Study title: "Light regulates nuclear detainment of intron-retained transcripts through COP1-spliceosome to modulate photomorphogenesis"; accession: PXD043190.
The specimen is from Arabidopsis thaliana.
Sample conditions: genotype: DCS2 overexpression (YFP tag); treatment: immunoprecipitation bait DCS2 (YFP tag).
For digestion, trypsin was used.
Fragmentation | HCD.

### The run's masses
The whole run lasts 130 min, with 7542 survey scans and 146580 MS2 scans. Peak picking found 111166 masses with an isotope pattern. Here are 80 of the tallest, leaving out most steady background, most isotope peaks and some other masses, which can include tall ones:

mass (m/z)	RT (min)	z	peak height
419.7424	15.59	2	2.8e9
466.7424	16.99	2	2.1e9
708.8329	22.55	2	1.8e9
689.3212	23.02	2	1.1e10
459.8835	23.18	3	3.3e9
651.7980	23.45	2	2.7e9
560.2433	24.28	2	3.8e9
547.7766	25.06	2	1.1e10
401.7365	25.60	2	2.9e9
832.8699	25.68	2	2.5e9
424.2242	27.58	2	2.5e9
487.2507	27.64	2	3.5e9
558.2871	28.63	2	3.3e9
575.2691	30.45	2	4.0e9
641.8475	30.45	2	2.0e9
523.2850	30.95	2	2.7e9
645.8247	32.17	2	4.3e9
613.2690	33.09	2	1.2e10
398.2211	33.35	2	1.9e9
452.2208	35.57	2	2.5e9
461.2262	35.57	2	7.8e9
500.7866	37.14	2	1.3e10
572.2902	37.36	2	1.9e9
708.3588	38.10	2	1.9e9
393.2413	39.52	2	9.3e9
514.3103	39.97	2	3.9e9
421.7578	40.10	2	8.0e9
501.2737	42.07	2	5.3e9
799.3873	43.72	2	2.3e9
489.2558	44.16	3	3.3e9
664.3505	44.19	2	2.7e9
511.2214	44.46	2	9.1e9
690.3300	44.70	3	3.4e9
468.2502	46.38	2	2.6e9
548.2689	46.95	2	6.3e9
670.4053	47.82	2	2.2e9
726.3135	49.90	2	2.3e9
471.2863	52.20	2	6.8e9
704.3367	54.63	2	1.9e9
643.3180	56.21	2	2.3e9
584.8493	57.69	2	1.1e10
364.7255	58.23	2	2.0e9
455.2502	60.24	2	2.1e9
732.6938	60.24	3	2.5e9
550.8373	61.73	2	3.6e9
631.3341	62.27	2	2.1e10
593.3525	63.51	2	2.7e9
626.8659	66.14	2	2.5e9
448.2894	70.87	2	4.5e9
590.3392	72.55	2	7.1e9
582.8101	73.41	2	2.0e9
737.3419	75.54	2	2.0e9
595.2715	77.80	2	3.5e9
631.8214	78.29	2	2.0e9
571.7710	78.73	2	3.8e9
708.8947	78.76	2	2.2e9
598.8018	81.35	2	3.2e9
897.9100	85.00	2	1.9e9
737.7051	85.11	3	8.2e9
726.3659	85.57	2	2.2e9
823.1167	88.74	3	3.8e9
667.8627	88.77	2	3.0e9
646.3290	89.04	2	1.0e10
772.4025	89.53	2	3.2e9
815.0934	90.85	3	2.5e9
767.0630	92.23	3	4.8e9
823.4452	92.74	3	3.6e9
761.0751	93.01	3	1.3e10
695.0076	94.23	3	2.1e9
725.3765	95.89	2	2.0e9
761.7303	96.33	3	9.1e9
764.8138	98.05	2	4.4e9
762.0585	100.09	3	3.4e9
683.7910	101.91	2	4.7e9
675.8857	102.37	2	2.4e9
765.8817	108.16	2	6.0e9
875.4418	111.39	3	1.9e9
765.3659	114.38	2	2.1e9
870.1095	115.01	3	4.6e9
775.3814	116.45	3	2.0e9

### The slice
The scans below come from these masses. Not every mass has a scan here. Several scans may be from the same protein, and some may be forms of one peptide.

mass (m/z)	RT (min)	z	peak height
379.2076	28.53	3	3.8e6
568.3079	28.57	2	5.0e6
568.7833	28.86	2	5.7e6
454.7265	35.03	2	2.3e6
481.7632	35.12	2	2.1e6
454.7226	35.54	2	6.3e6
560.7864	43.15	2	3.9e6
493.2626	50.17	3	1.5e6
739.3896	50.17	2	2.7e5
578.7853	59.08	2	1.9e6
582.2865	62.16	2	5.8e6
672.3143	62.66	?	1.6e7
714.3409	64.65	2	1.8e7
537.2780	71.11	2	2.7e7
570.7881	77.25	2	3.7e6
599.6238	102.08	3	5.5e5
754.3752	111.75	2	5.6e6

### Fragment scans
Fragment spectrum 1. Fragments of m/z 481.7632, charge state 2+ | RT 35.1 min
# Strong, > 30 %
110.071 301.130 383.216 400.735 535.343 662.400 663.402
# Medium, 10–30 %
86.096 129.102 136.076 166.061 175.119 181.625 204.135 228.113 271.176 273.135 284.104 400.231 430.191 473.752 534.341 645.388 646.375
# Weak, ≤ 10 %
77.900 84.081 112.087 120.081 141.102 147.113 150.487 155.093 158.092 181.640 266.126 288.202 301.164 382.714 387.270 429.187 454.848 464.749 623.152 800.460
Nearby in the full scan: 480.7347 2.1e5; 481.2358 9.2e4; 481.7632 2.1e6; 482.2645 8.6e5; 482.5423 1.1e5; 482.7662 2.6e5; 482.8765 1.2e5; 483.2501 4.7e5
Assignments: {"y1 +R": 175.119, "y2 +L": 288.202, "y3 +V": 387.270, "y4 +F": 534.341, "y5 +Q": 662.400, "y6^2+ +H": 400.231, "b2 +YH": 301.130, "b3 +Q": 429.187, "y1-NH3": 158.092, "y2-NH3": 271.176, "a2": 273.135, "int. HQ": 266.126, "imm. L/I": 86.096, "imm. H": 110.071, "imm. R-NH3": 112.087, "imm. F": 120.081, "imm. Y": 136.076}
Likeliest peptide: YHQFVLR
Assignment confidence: 99%
Protein: Probable aquaporin PIP2-6 (PIP2-6, Q9ZV07) (or a close relative)

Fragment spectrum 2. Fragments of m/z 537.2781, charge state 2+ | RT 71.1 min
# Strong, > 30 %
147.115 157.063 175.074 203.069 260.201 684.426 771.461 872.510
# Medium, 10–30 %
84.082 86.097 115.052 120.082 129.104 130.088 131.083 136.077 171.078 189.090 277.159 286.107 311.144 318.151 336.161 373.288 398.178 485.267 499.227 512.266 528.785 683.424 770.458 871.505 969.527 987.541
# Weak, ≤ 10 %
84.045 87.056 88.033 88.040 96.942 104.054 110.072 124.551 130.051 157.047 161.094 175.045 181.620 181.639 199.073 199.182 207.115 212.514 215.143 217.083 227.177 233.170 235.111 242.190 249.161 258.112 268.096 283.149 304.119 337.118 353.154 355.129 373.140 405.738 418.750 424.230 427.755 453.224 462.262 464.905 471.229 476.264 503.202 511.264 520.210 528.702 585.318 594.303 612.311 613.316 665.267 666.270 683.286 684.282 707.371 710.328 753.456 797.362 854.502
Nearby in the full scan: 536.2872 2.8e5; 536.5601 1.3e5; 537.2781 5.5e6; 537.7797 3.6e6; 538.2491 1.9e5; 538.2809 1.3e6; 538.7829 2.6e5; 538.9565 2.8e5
Assignments: {"y1 +K": 147.115, "y2 +L": 260.201, "y3 +I": 373.288, "y5 +FY": 683.424, "y6 +S": 770.458, "y7 +T": 871.505, "b2 +SD": 203.069, "b3 +T": 304.119, "y1-H2O": 129.104, "y1-NH3": 130.088, "y2-H2O": 242.190, "b3-H2O": 286.107, "b4-H2O": 373.140, "b5-H2O": 520.210, "b6-H2O": 683.286, "a2": 175.074, "int. TSF-H2O": 318.151, "int. TSF": 336.161, "int. SFY": 398.178, "int. FYI": 424.230, "int. TSFY": 499.227, "int. SFYI": 511.264, "imm. K-NH3": 84.082, "imm. L/I": 86.097, "imm. D": 88.040, "imm. F": 120.082, "imm. Y": 136.077}
Likeliest peptide: SDTSFYILK
Assignment confidence: 99%
Protein: Coatomer subunit beta'-2 (At1g52360, Q9C827) (or a close relative)

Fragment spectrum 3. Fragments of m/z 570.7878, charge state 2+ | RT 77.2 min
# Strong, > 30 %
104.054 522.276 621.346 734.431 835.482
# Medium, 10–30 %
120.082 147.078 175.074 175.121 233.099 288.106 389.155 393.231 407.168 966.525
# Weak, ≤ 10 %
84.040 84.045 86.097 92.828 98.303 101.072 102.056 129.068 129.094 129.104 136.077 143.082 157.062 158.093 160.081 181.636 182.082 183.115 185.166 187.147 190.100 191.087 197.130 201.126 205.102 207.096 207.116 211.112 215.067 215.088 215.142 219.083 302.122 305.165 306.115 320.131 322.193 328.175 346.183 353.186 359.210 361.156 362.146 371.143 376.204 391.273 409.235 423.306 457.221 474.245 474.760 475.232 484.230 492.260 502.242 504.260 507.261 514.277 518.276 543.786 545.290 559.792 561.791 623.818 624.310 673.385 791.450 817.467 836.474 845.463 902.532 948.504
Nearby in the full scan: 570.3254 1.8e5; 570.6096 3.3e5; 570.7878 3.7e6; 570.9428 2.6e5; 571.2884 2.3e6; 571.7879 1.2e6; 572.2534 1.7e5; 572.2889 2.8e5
Assignments: {"y1 +R": 175.121, "y2 +F": 322.193, "y3 +A": 393.231, "y4 +E": 522.276, "y5 +V": 621.346, "y6 +L": 734.431, "y7 +T": 835.482, "y8 +M": 966.525, "b2 +SS": 175.074, "b3 +M": 306.115, "b4 +T": 407.168, "y1-NH3": 158.093, "y2-NH3": 305.165, "y3-NH3": 376.204, "y4-H2O": 504.260, "y6-NH3^2+": 359.210, "y7-H2O": 817.467, "y7-H2O^2+": 409.235, "y8-H2O^2+": 474.760, "y9-H2O^2+": 518.276, "b2-H2O": 157.062, "b3-H2O": 288.106, "b4-H2O": 389.155, "b5-H2O": 502.242, "a2": 147.078, "prec-H2O^2+": 561.791, "int. TL-CO": 187.147, "int. SM-CO": 191.087, "int. TL-H2O": 197.130, "int. MT-CO": 205.102, "int. MT-H2O": 215.088, "int. TL": 215.142, "int. SM": 219.083, "int. MT": 233.099, "int. SMT-H2O": 302.122, "int. SMT": 320.131, "int. MTL-H2O": 328.175, "int. MTL": 346.183, "imm. E-H2O": 84.045, "imm. L/I": 86.097, "imm. E": 102.056, "imm. M": 104.054, "imm. F": 120.082}
Likeliest peptide: SSMTLVEAFR
Assignment confidence: 99%
Protein: Coatomer subunit beta'-2 (At1g52360, Q9C827)

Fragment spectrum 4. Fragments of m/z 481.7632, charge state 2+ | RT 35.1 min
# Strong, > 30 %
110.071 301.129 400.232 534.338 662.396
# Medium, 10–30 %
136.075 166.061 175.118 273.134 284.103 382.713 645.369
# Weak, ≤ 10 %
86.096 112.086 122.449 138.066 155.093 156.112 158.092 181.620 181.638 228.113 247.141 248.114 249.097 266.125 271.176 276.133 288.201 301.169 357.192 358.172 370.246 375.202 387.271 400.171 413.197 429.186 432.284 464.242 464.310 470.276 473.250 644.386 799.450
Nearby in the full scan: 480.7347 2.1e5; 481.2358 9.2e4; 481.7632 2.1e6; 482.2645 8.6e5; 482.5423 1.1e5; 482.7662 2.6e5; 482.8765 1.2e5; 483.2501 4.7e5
Same precursor as scan 1 and at about the same time. Recurring here: that scan's b2, b3, y1, y2, y3, y4, y5 and y6^2+.
Assignments: {"y1 +R": 175.118, "y2 +L": 288.201, "y3 +V": 387.271, "y4 +F": 534.338, "y5 +Q": 662.396, "y6 +H": 799.450, "y6^2+": 400.232, "b2 +YH": 301.129, "b3 +Q": 429.186, "y1-NH3": 158.092, "y2-NH3": 271.176, "y3-NH3": 370.246, "y5-NH3": 645.369, "a2": 273.134, "prec-NH3^2+": 473.250, "int. FV": 247.141, "int. HQ": 266.125, "int. QF": 276.133, "int. QFV": 375.202, "imm. L/I": 86.096, "imm. H": 110.071, "imm. R-NH3": 112.086, "imm. Y": 136.075}
Likeliest peptide: YHQFVLR
Assignment confidence: 99%
Protein: Probable aquaporin PIP2-6 (PIP2-6, Q9ZV07) (or a close relative)

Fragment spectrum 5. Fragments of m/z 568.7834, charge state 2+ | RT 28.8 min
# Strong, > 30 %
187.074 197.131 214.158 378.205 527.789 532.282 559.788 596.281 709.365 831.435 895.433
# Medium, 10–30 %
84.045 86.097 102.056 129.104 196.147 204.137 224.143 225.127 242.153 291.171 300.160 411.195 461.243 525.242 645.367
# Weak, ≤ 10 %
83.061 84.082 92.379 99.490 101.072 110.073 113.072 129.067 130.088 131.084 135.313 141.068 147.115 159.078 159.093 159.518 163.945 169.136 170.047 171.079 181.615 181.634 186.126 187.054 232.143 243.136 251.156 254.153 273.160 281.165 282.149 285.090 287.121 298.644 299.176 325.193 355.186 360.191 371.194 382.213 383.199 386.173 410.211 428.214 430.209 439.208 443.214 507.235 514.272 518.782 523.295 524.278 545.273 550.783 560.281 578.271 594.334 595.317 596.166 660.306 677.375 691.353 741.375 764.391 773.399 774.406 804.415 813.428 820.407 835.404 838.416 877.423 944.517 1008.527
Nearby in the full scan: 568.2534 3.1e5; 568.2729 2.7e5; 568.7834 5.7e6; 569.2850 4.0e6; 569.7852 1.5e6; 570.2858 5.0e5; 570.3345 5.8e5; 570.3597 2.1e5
Assignments: {"y1 +K": 147.115, "y2 +G": 204.137, "y3 +S": 291.171, "y4 +S": 378.205, "y5 +M(ox)": 525.242, "y6 +A": 596.281, "y6^2+": 298.644, "y7 +L": 709.365, "y7^2+": 355.186, "y8 +E": 838.416, "y9 +G": 895.433, "y10 +L": 1008.527, "b2 +QL": 242.153, "b3 +G": 299.176, "y1-H2O": 129.104, "y1-NH3": 130.088, "y2-H2O": 186.126, "y3-H2O": 273.160, "y4-H2O": 360.191, "y5-CH4SO": 461.243, "y5-H2O": 507.235, "y6-CH4SO": 532.282, "y6-H2O": 578.271, "y7-CH4SO": 645.367, "y7-H2O": 691.353, "y8-CH4SO": 774.406, "y8-H2O": 820.407, "y9-CH4SO": 831.435, "y9-H2O": 877.423, "y10-CH4SO": 944.517, "b2-H2O": 224.143, "b2-NH3": 225.127, "b3-H2O": 281.165, "b3-NH3": 282.149, "b4-H2O": 410.211, "b4-NH3": 411.195, "b5-H2O": 523.295, "b5-NH3": 524.278, "b6-H2O": 594.334, "b6-NH3": 595.317, "b7-H2O": 741.375, "a1": 101.072, "a2": 214.158, "prec-H2O^2+": 559.788, "prec-NH3^2+": 560.281, "int. GE-CO": 159.078, "int. GE": 187.074, "int. EL": 243.136, "int. LGE": 300.160, "imm. E-H2O": 84.045, "imm. K-NH3": 84.082, "imm. L/I": 86.097, "imm. E": 102.056}
Likeliest peptide: QLGELAM(ox)SSGK
Assignment confidence: 99%
Protein: Coatomer subunit beta'-2 (At1g52360, Q9C827) (or a close relative)

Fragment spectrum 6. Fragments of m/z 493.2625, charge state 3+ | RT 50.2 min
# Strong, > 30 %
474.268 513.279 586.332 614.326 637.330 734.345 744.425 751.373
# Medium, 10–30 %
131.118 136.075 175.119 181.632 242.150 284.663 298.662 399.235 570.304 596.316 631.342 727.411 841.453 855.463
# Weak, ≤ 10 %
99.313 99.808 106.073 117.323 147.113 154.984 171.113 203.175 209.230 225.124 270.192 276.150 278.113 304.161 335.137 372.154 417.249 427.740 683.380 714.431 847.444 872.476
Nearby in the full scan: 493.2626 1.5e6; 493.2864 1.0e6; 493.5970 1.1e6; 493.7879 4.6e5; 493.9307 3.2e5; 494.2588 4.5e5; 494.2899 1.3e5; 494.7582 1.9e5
Assignments: {"y1 +R": 175.119, "y2 +E": 304.161, "y3 +L": 417.249, "y4 +G": 474.268, "y5 +Y": 637.330, "y6 +N": 751.373, "b2 +RL": 270.192, "b3 +E": 399.235, "b4 +N": 513.279, "b5 +T": 614.326, "b6 +L": 727.411, "b7 +N": 841.453, "y6-NH3": 734.345, "b5-H2O": 596.316, "b5-H2O^2+": 298.662, "a5": 586.332, "int. GL": 171.113, "int. NY": 278.113, "int. NYG": 335.137, "imm. Y": 136.075}
Likeliest peptide: RLENTLNYGLER
Assignment confidence: 99%
Protein: Coatomer subunit beta'-2 (At1g52360, Q9C827) (or a close relative)

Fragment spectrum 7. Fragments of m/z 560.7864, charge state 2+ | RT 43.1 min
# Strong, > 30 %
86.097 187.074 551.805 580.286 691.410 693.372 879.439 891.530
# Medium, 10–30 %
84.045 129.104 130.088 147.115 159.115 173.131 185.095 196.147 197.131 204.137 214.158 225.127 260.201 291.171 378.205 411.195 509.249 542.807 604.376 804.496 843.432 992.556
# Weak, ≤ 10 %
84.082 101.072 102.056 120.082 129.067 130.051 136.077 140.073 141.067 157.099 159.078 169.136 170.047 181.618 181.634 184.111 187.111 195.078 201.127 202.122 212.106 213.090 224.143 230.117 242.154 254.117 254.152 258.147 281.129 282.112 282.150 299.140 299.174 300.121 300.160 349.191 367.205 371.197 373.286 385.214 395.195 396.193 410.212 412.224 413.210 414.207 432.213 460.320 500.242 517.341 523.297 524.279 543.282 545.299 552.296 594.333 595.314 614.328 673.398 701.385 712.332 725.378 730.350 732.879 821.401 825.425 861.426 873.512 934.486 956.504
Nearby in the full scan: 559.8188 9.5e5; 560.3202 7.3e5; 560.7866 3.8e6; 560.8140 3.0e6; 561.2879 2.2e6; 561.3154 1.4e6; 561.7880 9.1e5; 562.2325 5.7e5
Compared with scan 5, this peptide measures about 15.99 Da lighter. Shared peaks include that scan's b2, b3, y1, y2, y3 and y4. Moved by the same mass: scan 5's y5 to 509.249, y6 to 580.286, y7 to 693.372, y9 to 879.439.
Assignments: {"y1 +K": 147.115, "y2 +G": 204.137, "y3 +S": 291.171, "y4 +S": 378.205, "y5 +M": 509.249, "y6 +A": 580.286, "y7 +L": 693.372, "y9 +GE": 879.439, "b2 +QL": 242.154, "b3 +G": 299.174, "y1-H2O": 129.104, "y1-NH3": 130.088, "y2-NH3": 187.111, "y9-H2O": 861.426, "b2-H2O": 224.143, "b2-NH3": 225.127, "b3-NH3": 282.150, "b4-H2O": 410.212, "b4-NH3": 411.195, "b5-H2O": 523.297, "b5-NH3": 524.279, "b6-H2O": 594.333, "b6-NH3": 595.314, "b7-H2O": 725.378, "a1": 101.072, "a2": 214.158, "int. LGE": 300.160, "int. GELA": 371.197, "imm. E-H2O": 84.045, "imm. K-NH3": 84.082, "imm. L/I": 86.097, "imm. E": 102.056}
Likeliest peptide: QLGELAMSSGK
Assignment confidence: 99%
Protein: Coatomer subunit beta'-2 (At1g52360, Q9C827) (or a close relative)
Further peaks fit a co-eluting peptide: QTSLSSGSLIK (2+, m/z 560.81): b2 230.117, y2 260.201, y3 373.286, y4 460.320, y5 517.341, y6 604.376, y7 691.410, y8 804.496, y9 891.530

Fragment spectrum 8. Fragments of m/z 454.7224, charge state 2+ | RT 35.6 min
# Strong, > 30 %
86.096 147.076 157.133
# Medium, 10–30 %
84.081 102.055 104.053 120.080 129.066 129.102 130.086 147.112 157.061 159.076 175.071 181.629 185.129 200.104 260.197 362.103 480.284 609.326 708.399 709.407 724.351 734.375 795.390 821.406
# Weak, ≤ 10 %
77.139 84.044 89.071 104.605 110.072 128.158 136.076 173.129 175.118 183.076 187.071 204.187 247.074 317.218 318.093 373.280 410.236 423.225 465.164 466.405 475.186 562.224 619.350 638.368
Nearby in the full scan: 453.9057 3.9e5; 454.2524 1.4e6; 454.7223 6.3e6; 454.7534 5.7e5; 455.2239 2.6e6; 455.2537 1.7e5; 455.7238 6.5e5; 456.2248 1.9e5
Assignments: {"y1 +K": 147.112, "y2 +I": 260.197, "y3 +L": 373.280, "y5 +DM": 619.350, "y6 +D": 734.375, "y7 +S": 821.406, "b2 +SS": 175.071, "y1-H2O": 129.102, "y1-NH3": 130.086, "b2-H2O": 157.061, "a2": 147.076, "int. SDD": 318.093, "int. DDM": 362.103, "int. DDML": 475.186, "imm. K-NH3": 84.081, "imm. L/I": 86.096, "imm. M": 104.053}
Likeliest peptide: SSDDMLIK
Assignment confidence: 99%
Protein: Coatomer subunit beta'-2 (At1g52360, Q9C827) (or a close relative)

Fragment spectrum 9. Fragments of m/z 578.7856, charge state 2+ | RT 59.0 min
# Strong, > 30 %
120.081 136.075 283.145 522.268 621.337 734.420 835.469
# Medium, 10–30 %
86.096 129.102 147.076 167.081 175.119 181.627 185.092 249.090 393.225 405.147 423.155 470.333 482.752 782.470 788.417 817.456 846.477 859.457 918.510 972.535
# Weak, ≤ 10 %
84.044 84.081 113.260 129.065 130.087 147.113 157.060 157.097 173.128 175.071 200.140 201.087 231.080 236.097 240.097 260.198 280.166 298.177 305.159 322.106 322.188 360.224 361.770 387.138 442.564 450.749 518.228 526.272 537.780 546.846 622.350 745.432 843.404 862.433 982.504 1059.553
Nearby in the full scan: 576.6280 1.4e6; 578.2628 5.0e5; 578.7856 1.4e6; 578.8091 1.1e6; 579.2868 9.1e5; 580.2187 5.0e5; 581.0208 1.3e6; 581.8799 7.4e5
Against scan 3, this peptide measures about 16.00 Da heavier. Recurring here: that scan's b2, y1, y2, y3, y4, y5, y6 and y7. Moved by the same mass: scan 3's b3 to 322.106, b4 to 423.155, y8 to 982.504.
Assignments: {"y1 +R": 175.119, "y2 +F": 322.188, "y3 +A": 393.225, "y4 +E": 522.268, "y5 +V": 621.337, "y6 +L": 734.420, "y7 +T": 835.469, "y8 +M(ox)": 982.504, "b2 +SS": 175.071, "b3 +M(ox)": 322.106, "b4 +T": 423.155, "y2-NH3": 305.159, "y7-H2O": 817.456, "y8-CH4SO": 918.510, "y8-H2O^2+": 482.752, "y9-H2O^2+": 526.272, "b2-H2O": 157.060, "b4-H2O": 405.147, "b5-H2O": 518.228, "a2": 147.076, "int. EA": 201.087, "int. M(ox)T-H2O": 231.080, "int. M(ox)T": 249.090, "imm. E-H2O": 84.044, "imm. L/I": 86.096, "imm. F": 120.081}
Likeliest peptide: SSM(ox)TLVEAFR
Assignment confidence: 99%
Protein: Coatomer subunit beta'-2 (At1g52360, Q9C827)

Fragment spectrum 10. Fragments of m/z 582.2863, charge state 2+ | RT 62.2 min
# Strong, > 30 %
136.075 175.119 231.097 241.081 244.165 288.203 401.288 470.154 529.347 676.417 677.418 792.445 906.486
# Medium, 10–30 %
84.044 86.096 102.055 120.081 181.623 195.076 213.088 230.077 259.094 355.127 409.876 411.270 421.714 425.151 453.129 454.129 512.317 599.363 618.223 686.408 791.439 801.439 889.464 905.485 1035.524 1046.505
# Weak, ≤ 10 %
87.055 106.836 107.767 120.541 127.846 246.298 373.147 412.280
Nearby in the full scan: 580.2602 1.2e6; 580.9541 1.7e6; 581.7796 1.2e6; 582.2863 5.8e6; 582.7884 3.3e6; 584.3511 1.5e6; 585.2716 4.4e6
Assignments: {"y1 +R": 175.119, "y2 +L": 288.203, "y3 +I": 401.288, "y4 +Q": 529.347, "y5 +F": 676.417, "y6 +D": 791.439, "y7 +N": 905.485, "b2 +EE": 259.094, "y4-NH3": 512.317, "b2-H2O": 241.081, "b3-H2O": 355.127, "b4-H2O": 470.154, "a1": 102.055, "a2": 231.097, "int. ND": 230.077, "imm. E-H2O": 84.044, "imm. L/I": 86.096, "imm. N": 87.055, "imm. F": 120.081}
Likeliest peptide: EENDFQILR
Assignment confidence: 99%
Protein: V-type proton ATPase subunit H (VHA-H, Q9LX65)

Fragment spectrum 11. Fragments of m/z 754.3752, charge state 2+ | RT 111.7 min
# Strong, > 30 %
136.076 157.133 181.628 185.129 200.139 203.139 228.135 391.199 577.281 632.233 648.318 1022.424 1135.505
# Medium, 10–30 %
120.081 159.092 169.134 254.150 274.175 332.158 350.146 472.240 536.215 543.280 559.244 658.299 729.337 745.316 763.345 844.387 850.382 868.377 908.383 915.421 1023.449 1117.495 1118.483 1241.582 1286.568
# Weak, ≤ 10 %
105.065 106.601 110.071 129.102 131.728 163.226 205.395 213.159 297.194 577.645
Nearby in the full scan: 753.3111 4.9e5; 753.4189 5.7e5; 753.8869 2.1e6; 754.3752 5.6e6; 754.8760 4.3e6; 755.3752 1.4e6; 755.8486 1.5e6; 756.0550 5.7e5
Assignments: {"y2 +IA": 203.139, "y3 +A": 274.175, "b2 +NL": 228.135, "b3 +Y": 391.199, "b4 +W": 577.281, "b5 +A": 648.318, "b6 +D": 763.345, "b7 +S": 850.382, "b9 +GD": 1022.424, "b10 +L": 1135.505, "y2-H2O": 185.129, "b10-H2O": 1117.495, "b10-NH3": 1118.483, "a2": 200.139, "int. LV": 213.159, "int. YWAD": 536.215, "imm. Y": 136.076, "imm. W": 159.092}
Likeliest peptide: NLYWADSGDLVAIA
Assignment confidence: 99%
Protein: Coatomer subunit beta'-2 (At1g52360, Q9C827) (or a close relative)

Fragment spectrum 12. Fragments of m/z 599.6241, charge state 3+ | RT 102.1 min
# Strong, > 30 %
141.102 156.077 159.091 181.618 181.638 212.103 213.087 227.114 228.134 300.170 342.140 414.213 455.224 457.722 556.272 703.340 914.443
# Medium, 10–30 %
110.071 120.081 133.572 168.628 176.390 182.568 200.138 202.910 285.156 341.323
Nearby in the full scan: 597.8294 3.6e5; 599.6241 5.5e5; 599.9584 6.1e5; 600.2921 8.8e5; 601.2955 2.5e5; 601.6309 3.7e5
Assignments: {"y1 +H": 156.077, "y2 +A": 227.114, "y3 +D": 342.140, "y4 +L": 455.224, "y5 +T": 556.272, "y6 +F": 703.340, "y8 +PN": 914.443, "y8^2+": 457.722, "b2 +IW": 300.170, "b3 +N": 414.213, "int. NL-CO": 200.138, "int. PN": 212.103, "int. PD": 213.087, "int. NL": 228.134, "int. NLG": 285.156, "imm. H": 110.071, "imm. F": 120.081, "imm. W": 159.091}
Likeliest peptide: IWNLGSPDPNFTLDAH
Assignment confidence: 99%
Protein: Coatomer subunit beta'-2 (At1g52360, Q9C827) (or a close relative)

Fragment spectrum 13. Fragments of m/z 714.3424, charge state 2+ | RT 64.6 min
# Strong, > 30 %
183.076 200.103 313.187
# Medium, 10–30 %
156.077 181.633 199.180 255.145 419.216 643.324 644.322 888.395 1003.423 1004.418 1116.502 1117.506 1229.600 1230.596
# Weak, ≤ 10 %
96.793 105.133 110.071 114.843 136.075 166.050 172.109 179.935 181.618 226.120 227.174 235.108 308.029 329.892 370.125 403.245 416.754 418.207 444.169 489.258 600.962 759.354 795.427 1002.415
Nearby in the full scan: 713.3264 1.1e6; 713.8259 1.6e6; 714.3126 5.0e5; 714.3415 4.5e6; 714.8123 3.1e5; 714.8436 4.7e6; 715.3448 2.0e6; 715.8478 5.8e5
Assignments: {"y1 +H": 156.077, "y2 +V": 255.145, "y3 +Y": 418.207, "y6 +GPA": 643.324, "y9 +DED": 1002.415, "b2 +AQ": 200.103, "b3 +L": 313.187, "b2-NH3": 183.076, "a2": 172.109, "int. LL-CO": 199.180, "int. GPA": 226.120, "int. LL": 227.174, "int. AY": 235.108, "imm. H": 110.071, "imm. Y": 136.075}
Likeliest peptide: AQLLDEDGPAYVH
Assignment confidence: 99%
Protein: V-type proton ATPase subunit H (VHA-H, Q9LX65)

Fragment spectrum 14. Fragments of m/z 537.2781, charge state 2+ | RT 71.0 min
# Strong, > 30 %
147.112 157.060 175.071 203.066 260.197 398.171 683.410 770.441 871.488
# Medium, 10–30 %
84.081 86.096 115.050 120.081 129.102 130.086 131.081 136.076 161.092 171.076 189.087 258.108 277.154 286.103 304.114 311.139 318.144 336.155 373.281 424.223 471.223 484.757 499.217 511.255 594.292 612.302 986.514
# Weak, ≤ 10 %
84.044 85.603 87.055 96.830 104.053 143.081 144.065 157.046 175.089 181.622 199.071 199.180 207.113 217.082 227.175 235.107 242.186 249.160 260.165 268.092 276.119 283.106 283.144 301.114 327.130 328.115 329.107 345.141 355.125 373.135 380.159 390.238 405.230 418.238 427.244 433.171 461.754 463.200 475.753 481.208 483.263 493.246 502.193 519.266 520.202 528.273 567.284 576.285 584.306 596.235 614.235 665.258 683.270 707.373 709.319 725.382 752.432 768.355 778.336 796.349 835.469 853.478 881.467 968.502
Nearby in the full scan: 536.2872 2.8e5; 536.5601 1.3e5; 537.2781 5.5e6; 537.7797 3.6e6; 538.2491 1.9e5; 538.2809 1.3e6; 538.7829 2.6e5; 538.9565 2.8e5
Same precursor as scan 2 and at about the same time. The peaks in common include that scan's b2, b3, y1, y2, y3, y5, y6 and y7.
Assignments: {"y1 +K": 147.112, "y2 +L": 260.197, "y3 +I": 373.281, "y5 +FY": 683.410, "y6 +S": 770.441, "y7 +T": 871.488, "y8 +D": 986.514, "b2 +SD": 203.066, "b3 +T": 304.114, "y1-H2O": 129.102, "y1-NH3": 130.086, "y2-H2O": 242.186, "y4-NH3^2+": 260.165, "y6-H2O": 752.432, "y7-H2O": 853.478, "y7-H2O^2+": 427.244, "y8-H2O": 968.502, "y8-H2O^2+": 484.757, "b3-H2O": 286.103, "b4-H2O": 373.135, "b5-H2O": 520.202, "b6-H2O": 683.270, "b7-H2O": 796.349, "a2": 175.071, "a3": 276.119, "prec-H2O^2+": 528.273, "int. TS-CO": 161.092, "int. TS-H2O": 171.076, "int. TS": 189.087, "int. DT-H2O": 199.071, "int. IL-CO": 199.180, "int. SF-CO": 207.113, "int. DT": 217.082, "int. IL": 227.175, "int. SF": 235.107, "int. YI-CO": 249.160, "int. YI": 277.154, "int. FY-CO": 283.144, "int. FY": 311.139, "int. TSF-H2O": 318.144, "int. TSF": 336.155, "int. SFY-H2O": 380.159, "int. YIL": 390.238, "int. SFY": 398.171, "int. FYI": 424.223, "int. TSFY": 499.217, "int. SFYI": 511.255, "imm. K-NH3": 84.081, "imm. L/I": 86.096, "imm. F": 120.081, "imm. Y": 136.076}
Likeliest peptide: SDTSFYILK
Assignment confidence: 99%
Protein: Coatomer subunit beta'-2 (At1g52360, Q9C827) (or a close relative)

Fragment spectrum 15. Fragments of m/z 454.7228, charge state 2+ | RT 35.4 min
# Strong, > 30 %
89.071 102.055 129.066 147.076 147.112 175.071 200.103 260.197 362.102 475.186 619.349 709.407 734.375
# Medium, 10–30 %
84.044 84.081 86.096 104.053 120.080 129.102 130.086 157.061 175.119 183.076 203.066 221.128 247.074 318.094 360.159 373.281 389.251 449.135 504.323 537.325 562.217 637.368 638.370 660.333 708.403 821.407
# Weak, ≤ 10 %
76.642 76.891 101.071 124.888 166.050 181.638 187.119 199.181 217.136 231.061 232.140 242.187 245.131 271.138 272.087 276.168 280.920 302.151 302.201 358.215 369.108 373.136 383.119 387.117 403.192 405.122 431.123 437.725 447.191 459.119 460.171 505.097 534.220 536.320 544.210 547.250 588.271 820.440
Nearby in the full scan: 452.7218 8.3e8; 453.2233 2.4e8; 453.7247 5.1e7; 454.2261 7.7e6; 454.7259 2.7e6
The same precursor as scan 8 and at about the same time. The peaks in common include that scan's b2, y1, y2, y3, y5, y6 and y7.
Assignments: {"y1 +K": 147.112, "y2 +I": 260.197, "y3 +L": 373.281, "y4 +M": 504.323, "y5 +D": 619.349, "y6 +D": 734.375, "y7 +S": 821.407, "b2 +SS": 175.071, "b4 +DD": 405.122, "y1-H2O": 129.102, "y1-NH3": 130.086, "y2-H2O": 242.187, "b2-H2O": 157.061, "b3-H2O": 272.087, "b4-H2O": 387.117, "a2": 147.076, "int. SDD": 318.094, "int. MLI": 358.215, "int. DML": 360.159, "int. DDM": 362.102, "int. SDDM": 449.135, "int. DDML": 475.186, "imm. K-NH3": 84.081, "imm. L/I": 86.096, "imm. M": 104.053}
Likeliest peptide: SSDDMLIK
Assignment confidence: 99%
Protein: Coatomer subunit beta'-2 (At1g52360, Q9C827) (or a close relative)

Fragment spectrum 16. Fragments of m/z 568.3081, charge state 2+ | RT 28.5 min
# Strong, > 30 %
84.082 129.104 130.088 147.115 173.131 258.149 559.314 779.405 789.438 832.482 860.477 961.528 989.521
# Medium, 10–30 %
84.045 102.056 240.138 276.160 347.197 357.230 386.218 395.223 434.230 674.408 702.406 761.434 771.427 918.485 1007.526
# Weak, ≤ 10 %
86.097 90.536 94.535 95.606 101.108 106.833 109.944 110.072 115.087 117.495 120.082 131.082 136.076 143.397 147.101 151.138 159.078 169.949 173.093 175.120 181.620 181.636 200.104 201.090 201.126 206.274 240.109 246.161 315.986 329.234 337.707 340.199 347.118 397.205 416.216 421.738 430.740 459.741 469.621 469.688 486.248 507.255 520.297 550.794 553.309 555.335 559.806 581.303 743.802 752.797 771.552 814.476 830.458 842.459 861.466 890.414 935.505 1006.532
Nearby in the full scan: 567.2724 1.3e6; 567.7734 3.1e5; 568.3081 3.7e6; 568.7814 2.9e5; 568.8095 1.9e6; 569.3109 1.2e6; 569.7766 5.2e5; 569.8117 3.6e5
Assignments: {"y1 +K": 147.115, "y2 +E": 276.160, "y3 +A": 347.197, "y4 +S": 434.230, "y5 +F": 581.303, "y7 +PT": 779.405, "y8 +R": 935.505, "b2 +SI": 201.126, "b3 +R": 357.230, "b5 +PT": 555.335, "b6 +F": 702.406, "b7 +S": 789.438, "b7^2+": 395.223, "b8 +A": 860.477, "b8^2+": 430.740, "b9 +E": 989.521, "y1-H2O": 129.104, "y1-NH3": 130.088, "y2-H2O": 258.149, "y4-H2O": 416.216, "y8-NH3": 918.485, "y8-NH3^2+": 459.741, "b7-H2O": 771.427, "b7-H2O^2+": 386.218, "b8-H2O": 842.459, "b8-H2O^2+": 421.738, "a2": 173.131, "a3": 329.234, "a6": 674.408, "a8": 832.482, "a9": 961.528, "prec-H2O^2+": 559.314, "prec-NH3^2+": 559.806, "int. SA": 159.078, "int. AE-CO": 173.093, "int. AE": 201.090, "imm. E-H2O": 84.045, "imm. K-NH3": 84.082, "imm. L/I": 86.097, "imm. K": 101.108, "imm. E": 102.056, "imm. F": 120.082}
Likeliest peptide: SIRPTFSAEK
Assignment confidence: 99%
Protein: Coatomer subunit beta'-2 (At1g52360, Q9C827) (or a close relative)

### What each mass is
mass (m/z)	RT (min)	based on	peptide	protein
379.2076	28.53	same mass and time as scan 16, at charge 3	SIRPTFSAEK	At1g52360 (or a close relative)
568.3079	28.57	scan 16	SIRPTFSAEK	At1g52360 (or a close relative)
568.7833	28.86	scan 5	QLGELAM(ox)SSGK	At1g52360 (or a close relative)
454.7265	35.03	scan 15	SSDDMLIK	At1g52360 (or a close relative)
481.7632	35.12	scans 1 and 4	YHQFVLR	PIP2-6 (or a close relative)
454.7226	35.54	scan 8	SSDDMLIK	At1g52360 (or a close relative)
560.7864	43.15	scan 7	QLGELAMSSGK	At1g52360 (or a close relative)
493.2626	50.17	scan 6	RLENTLNYGLER	At1g52360 (or a close relative)
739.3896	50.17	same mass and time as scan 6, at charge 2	RLENTLNYGLER	At1g52360 (or a close relative)
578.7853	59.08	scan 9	SSM(ox)TLVEAFR	At1g52360
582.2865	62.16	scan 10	EENDFQILR	VHA-H
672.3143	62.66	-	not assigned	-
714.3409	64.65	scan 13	AQLLDEDGPAYVH	VHA-H
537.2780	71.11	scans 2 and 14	SDTSFYILK	At1g52360 (or a close relative)
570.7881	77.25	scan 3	SSMTLVEAFR	At1g52360
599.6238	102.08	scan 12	IWNLGSPDPNFTLDAH	At1g52360 (or a close relative)
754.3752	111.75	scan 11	NLYWADSGDLVAIA	At1g52360 (or a close relative)

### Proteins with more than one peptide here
- Scans 2, 3, 5, 6, 7, 8, 9, 11, 12, 14, 15 and 16: 8 peptides of Coatomer subunit beta'-2 (At1g52360, Q9C827). These scans cover residues 117-124, 169-184, 262-273, 424-433, 468-490, 673-683 and 832-841 of its 926 residues. 7 of the peptides could also come from a close relative.
- Scans 10 and 13: 2 peptides of V-type proton ATPase subunit H (VHA-H, Q9LX65). These scans cover residues 47-59 and 354-362 of its 441 residues.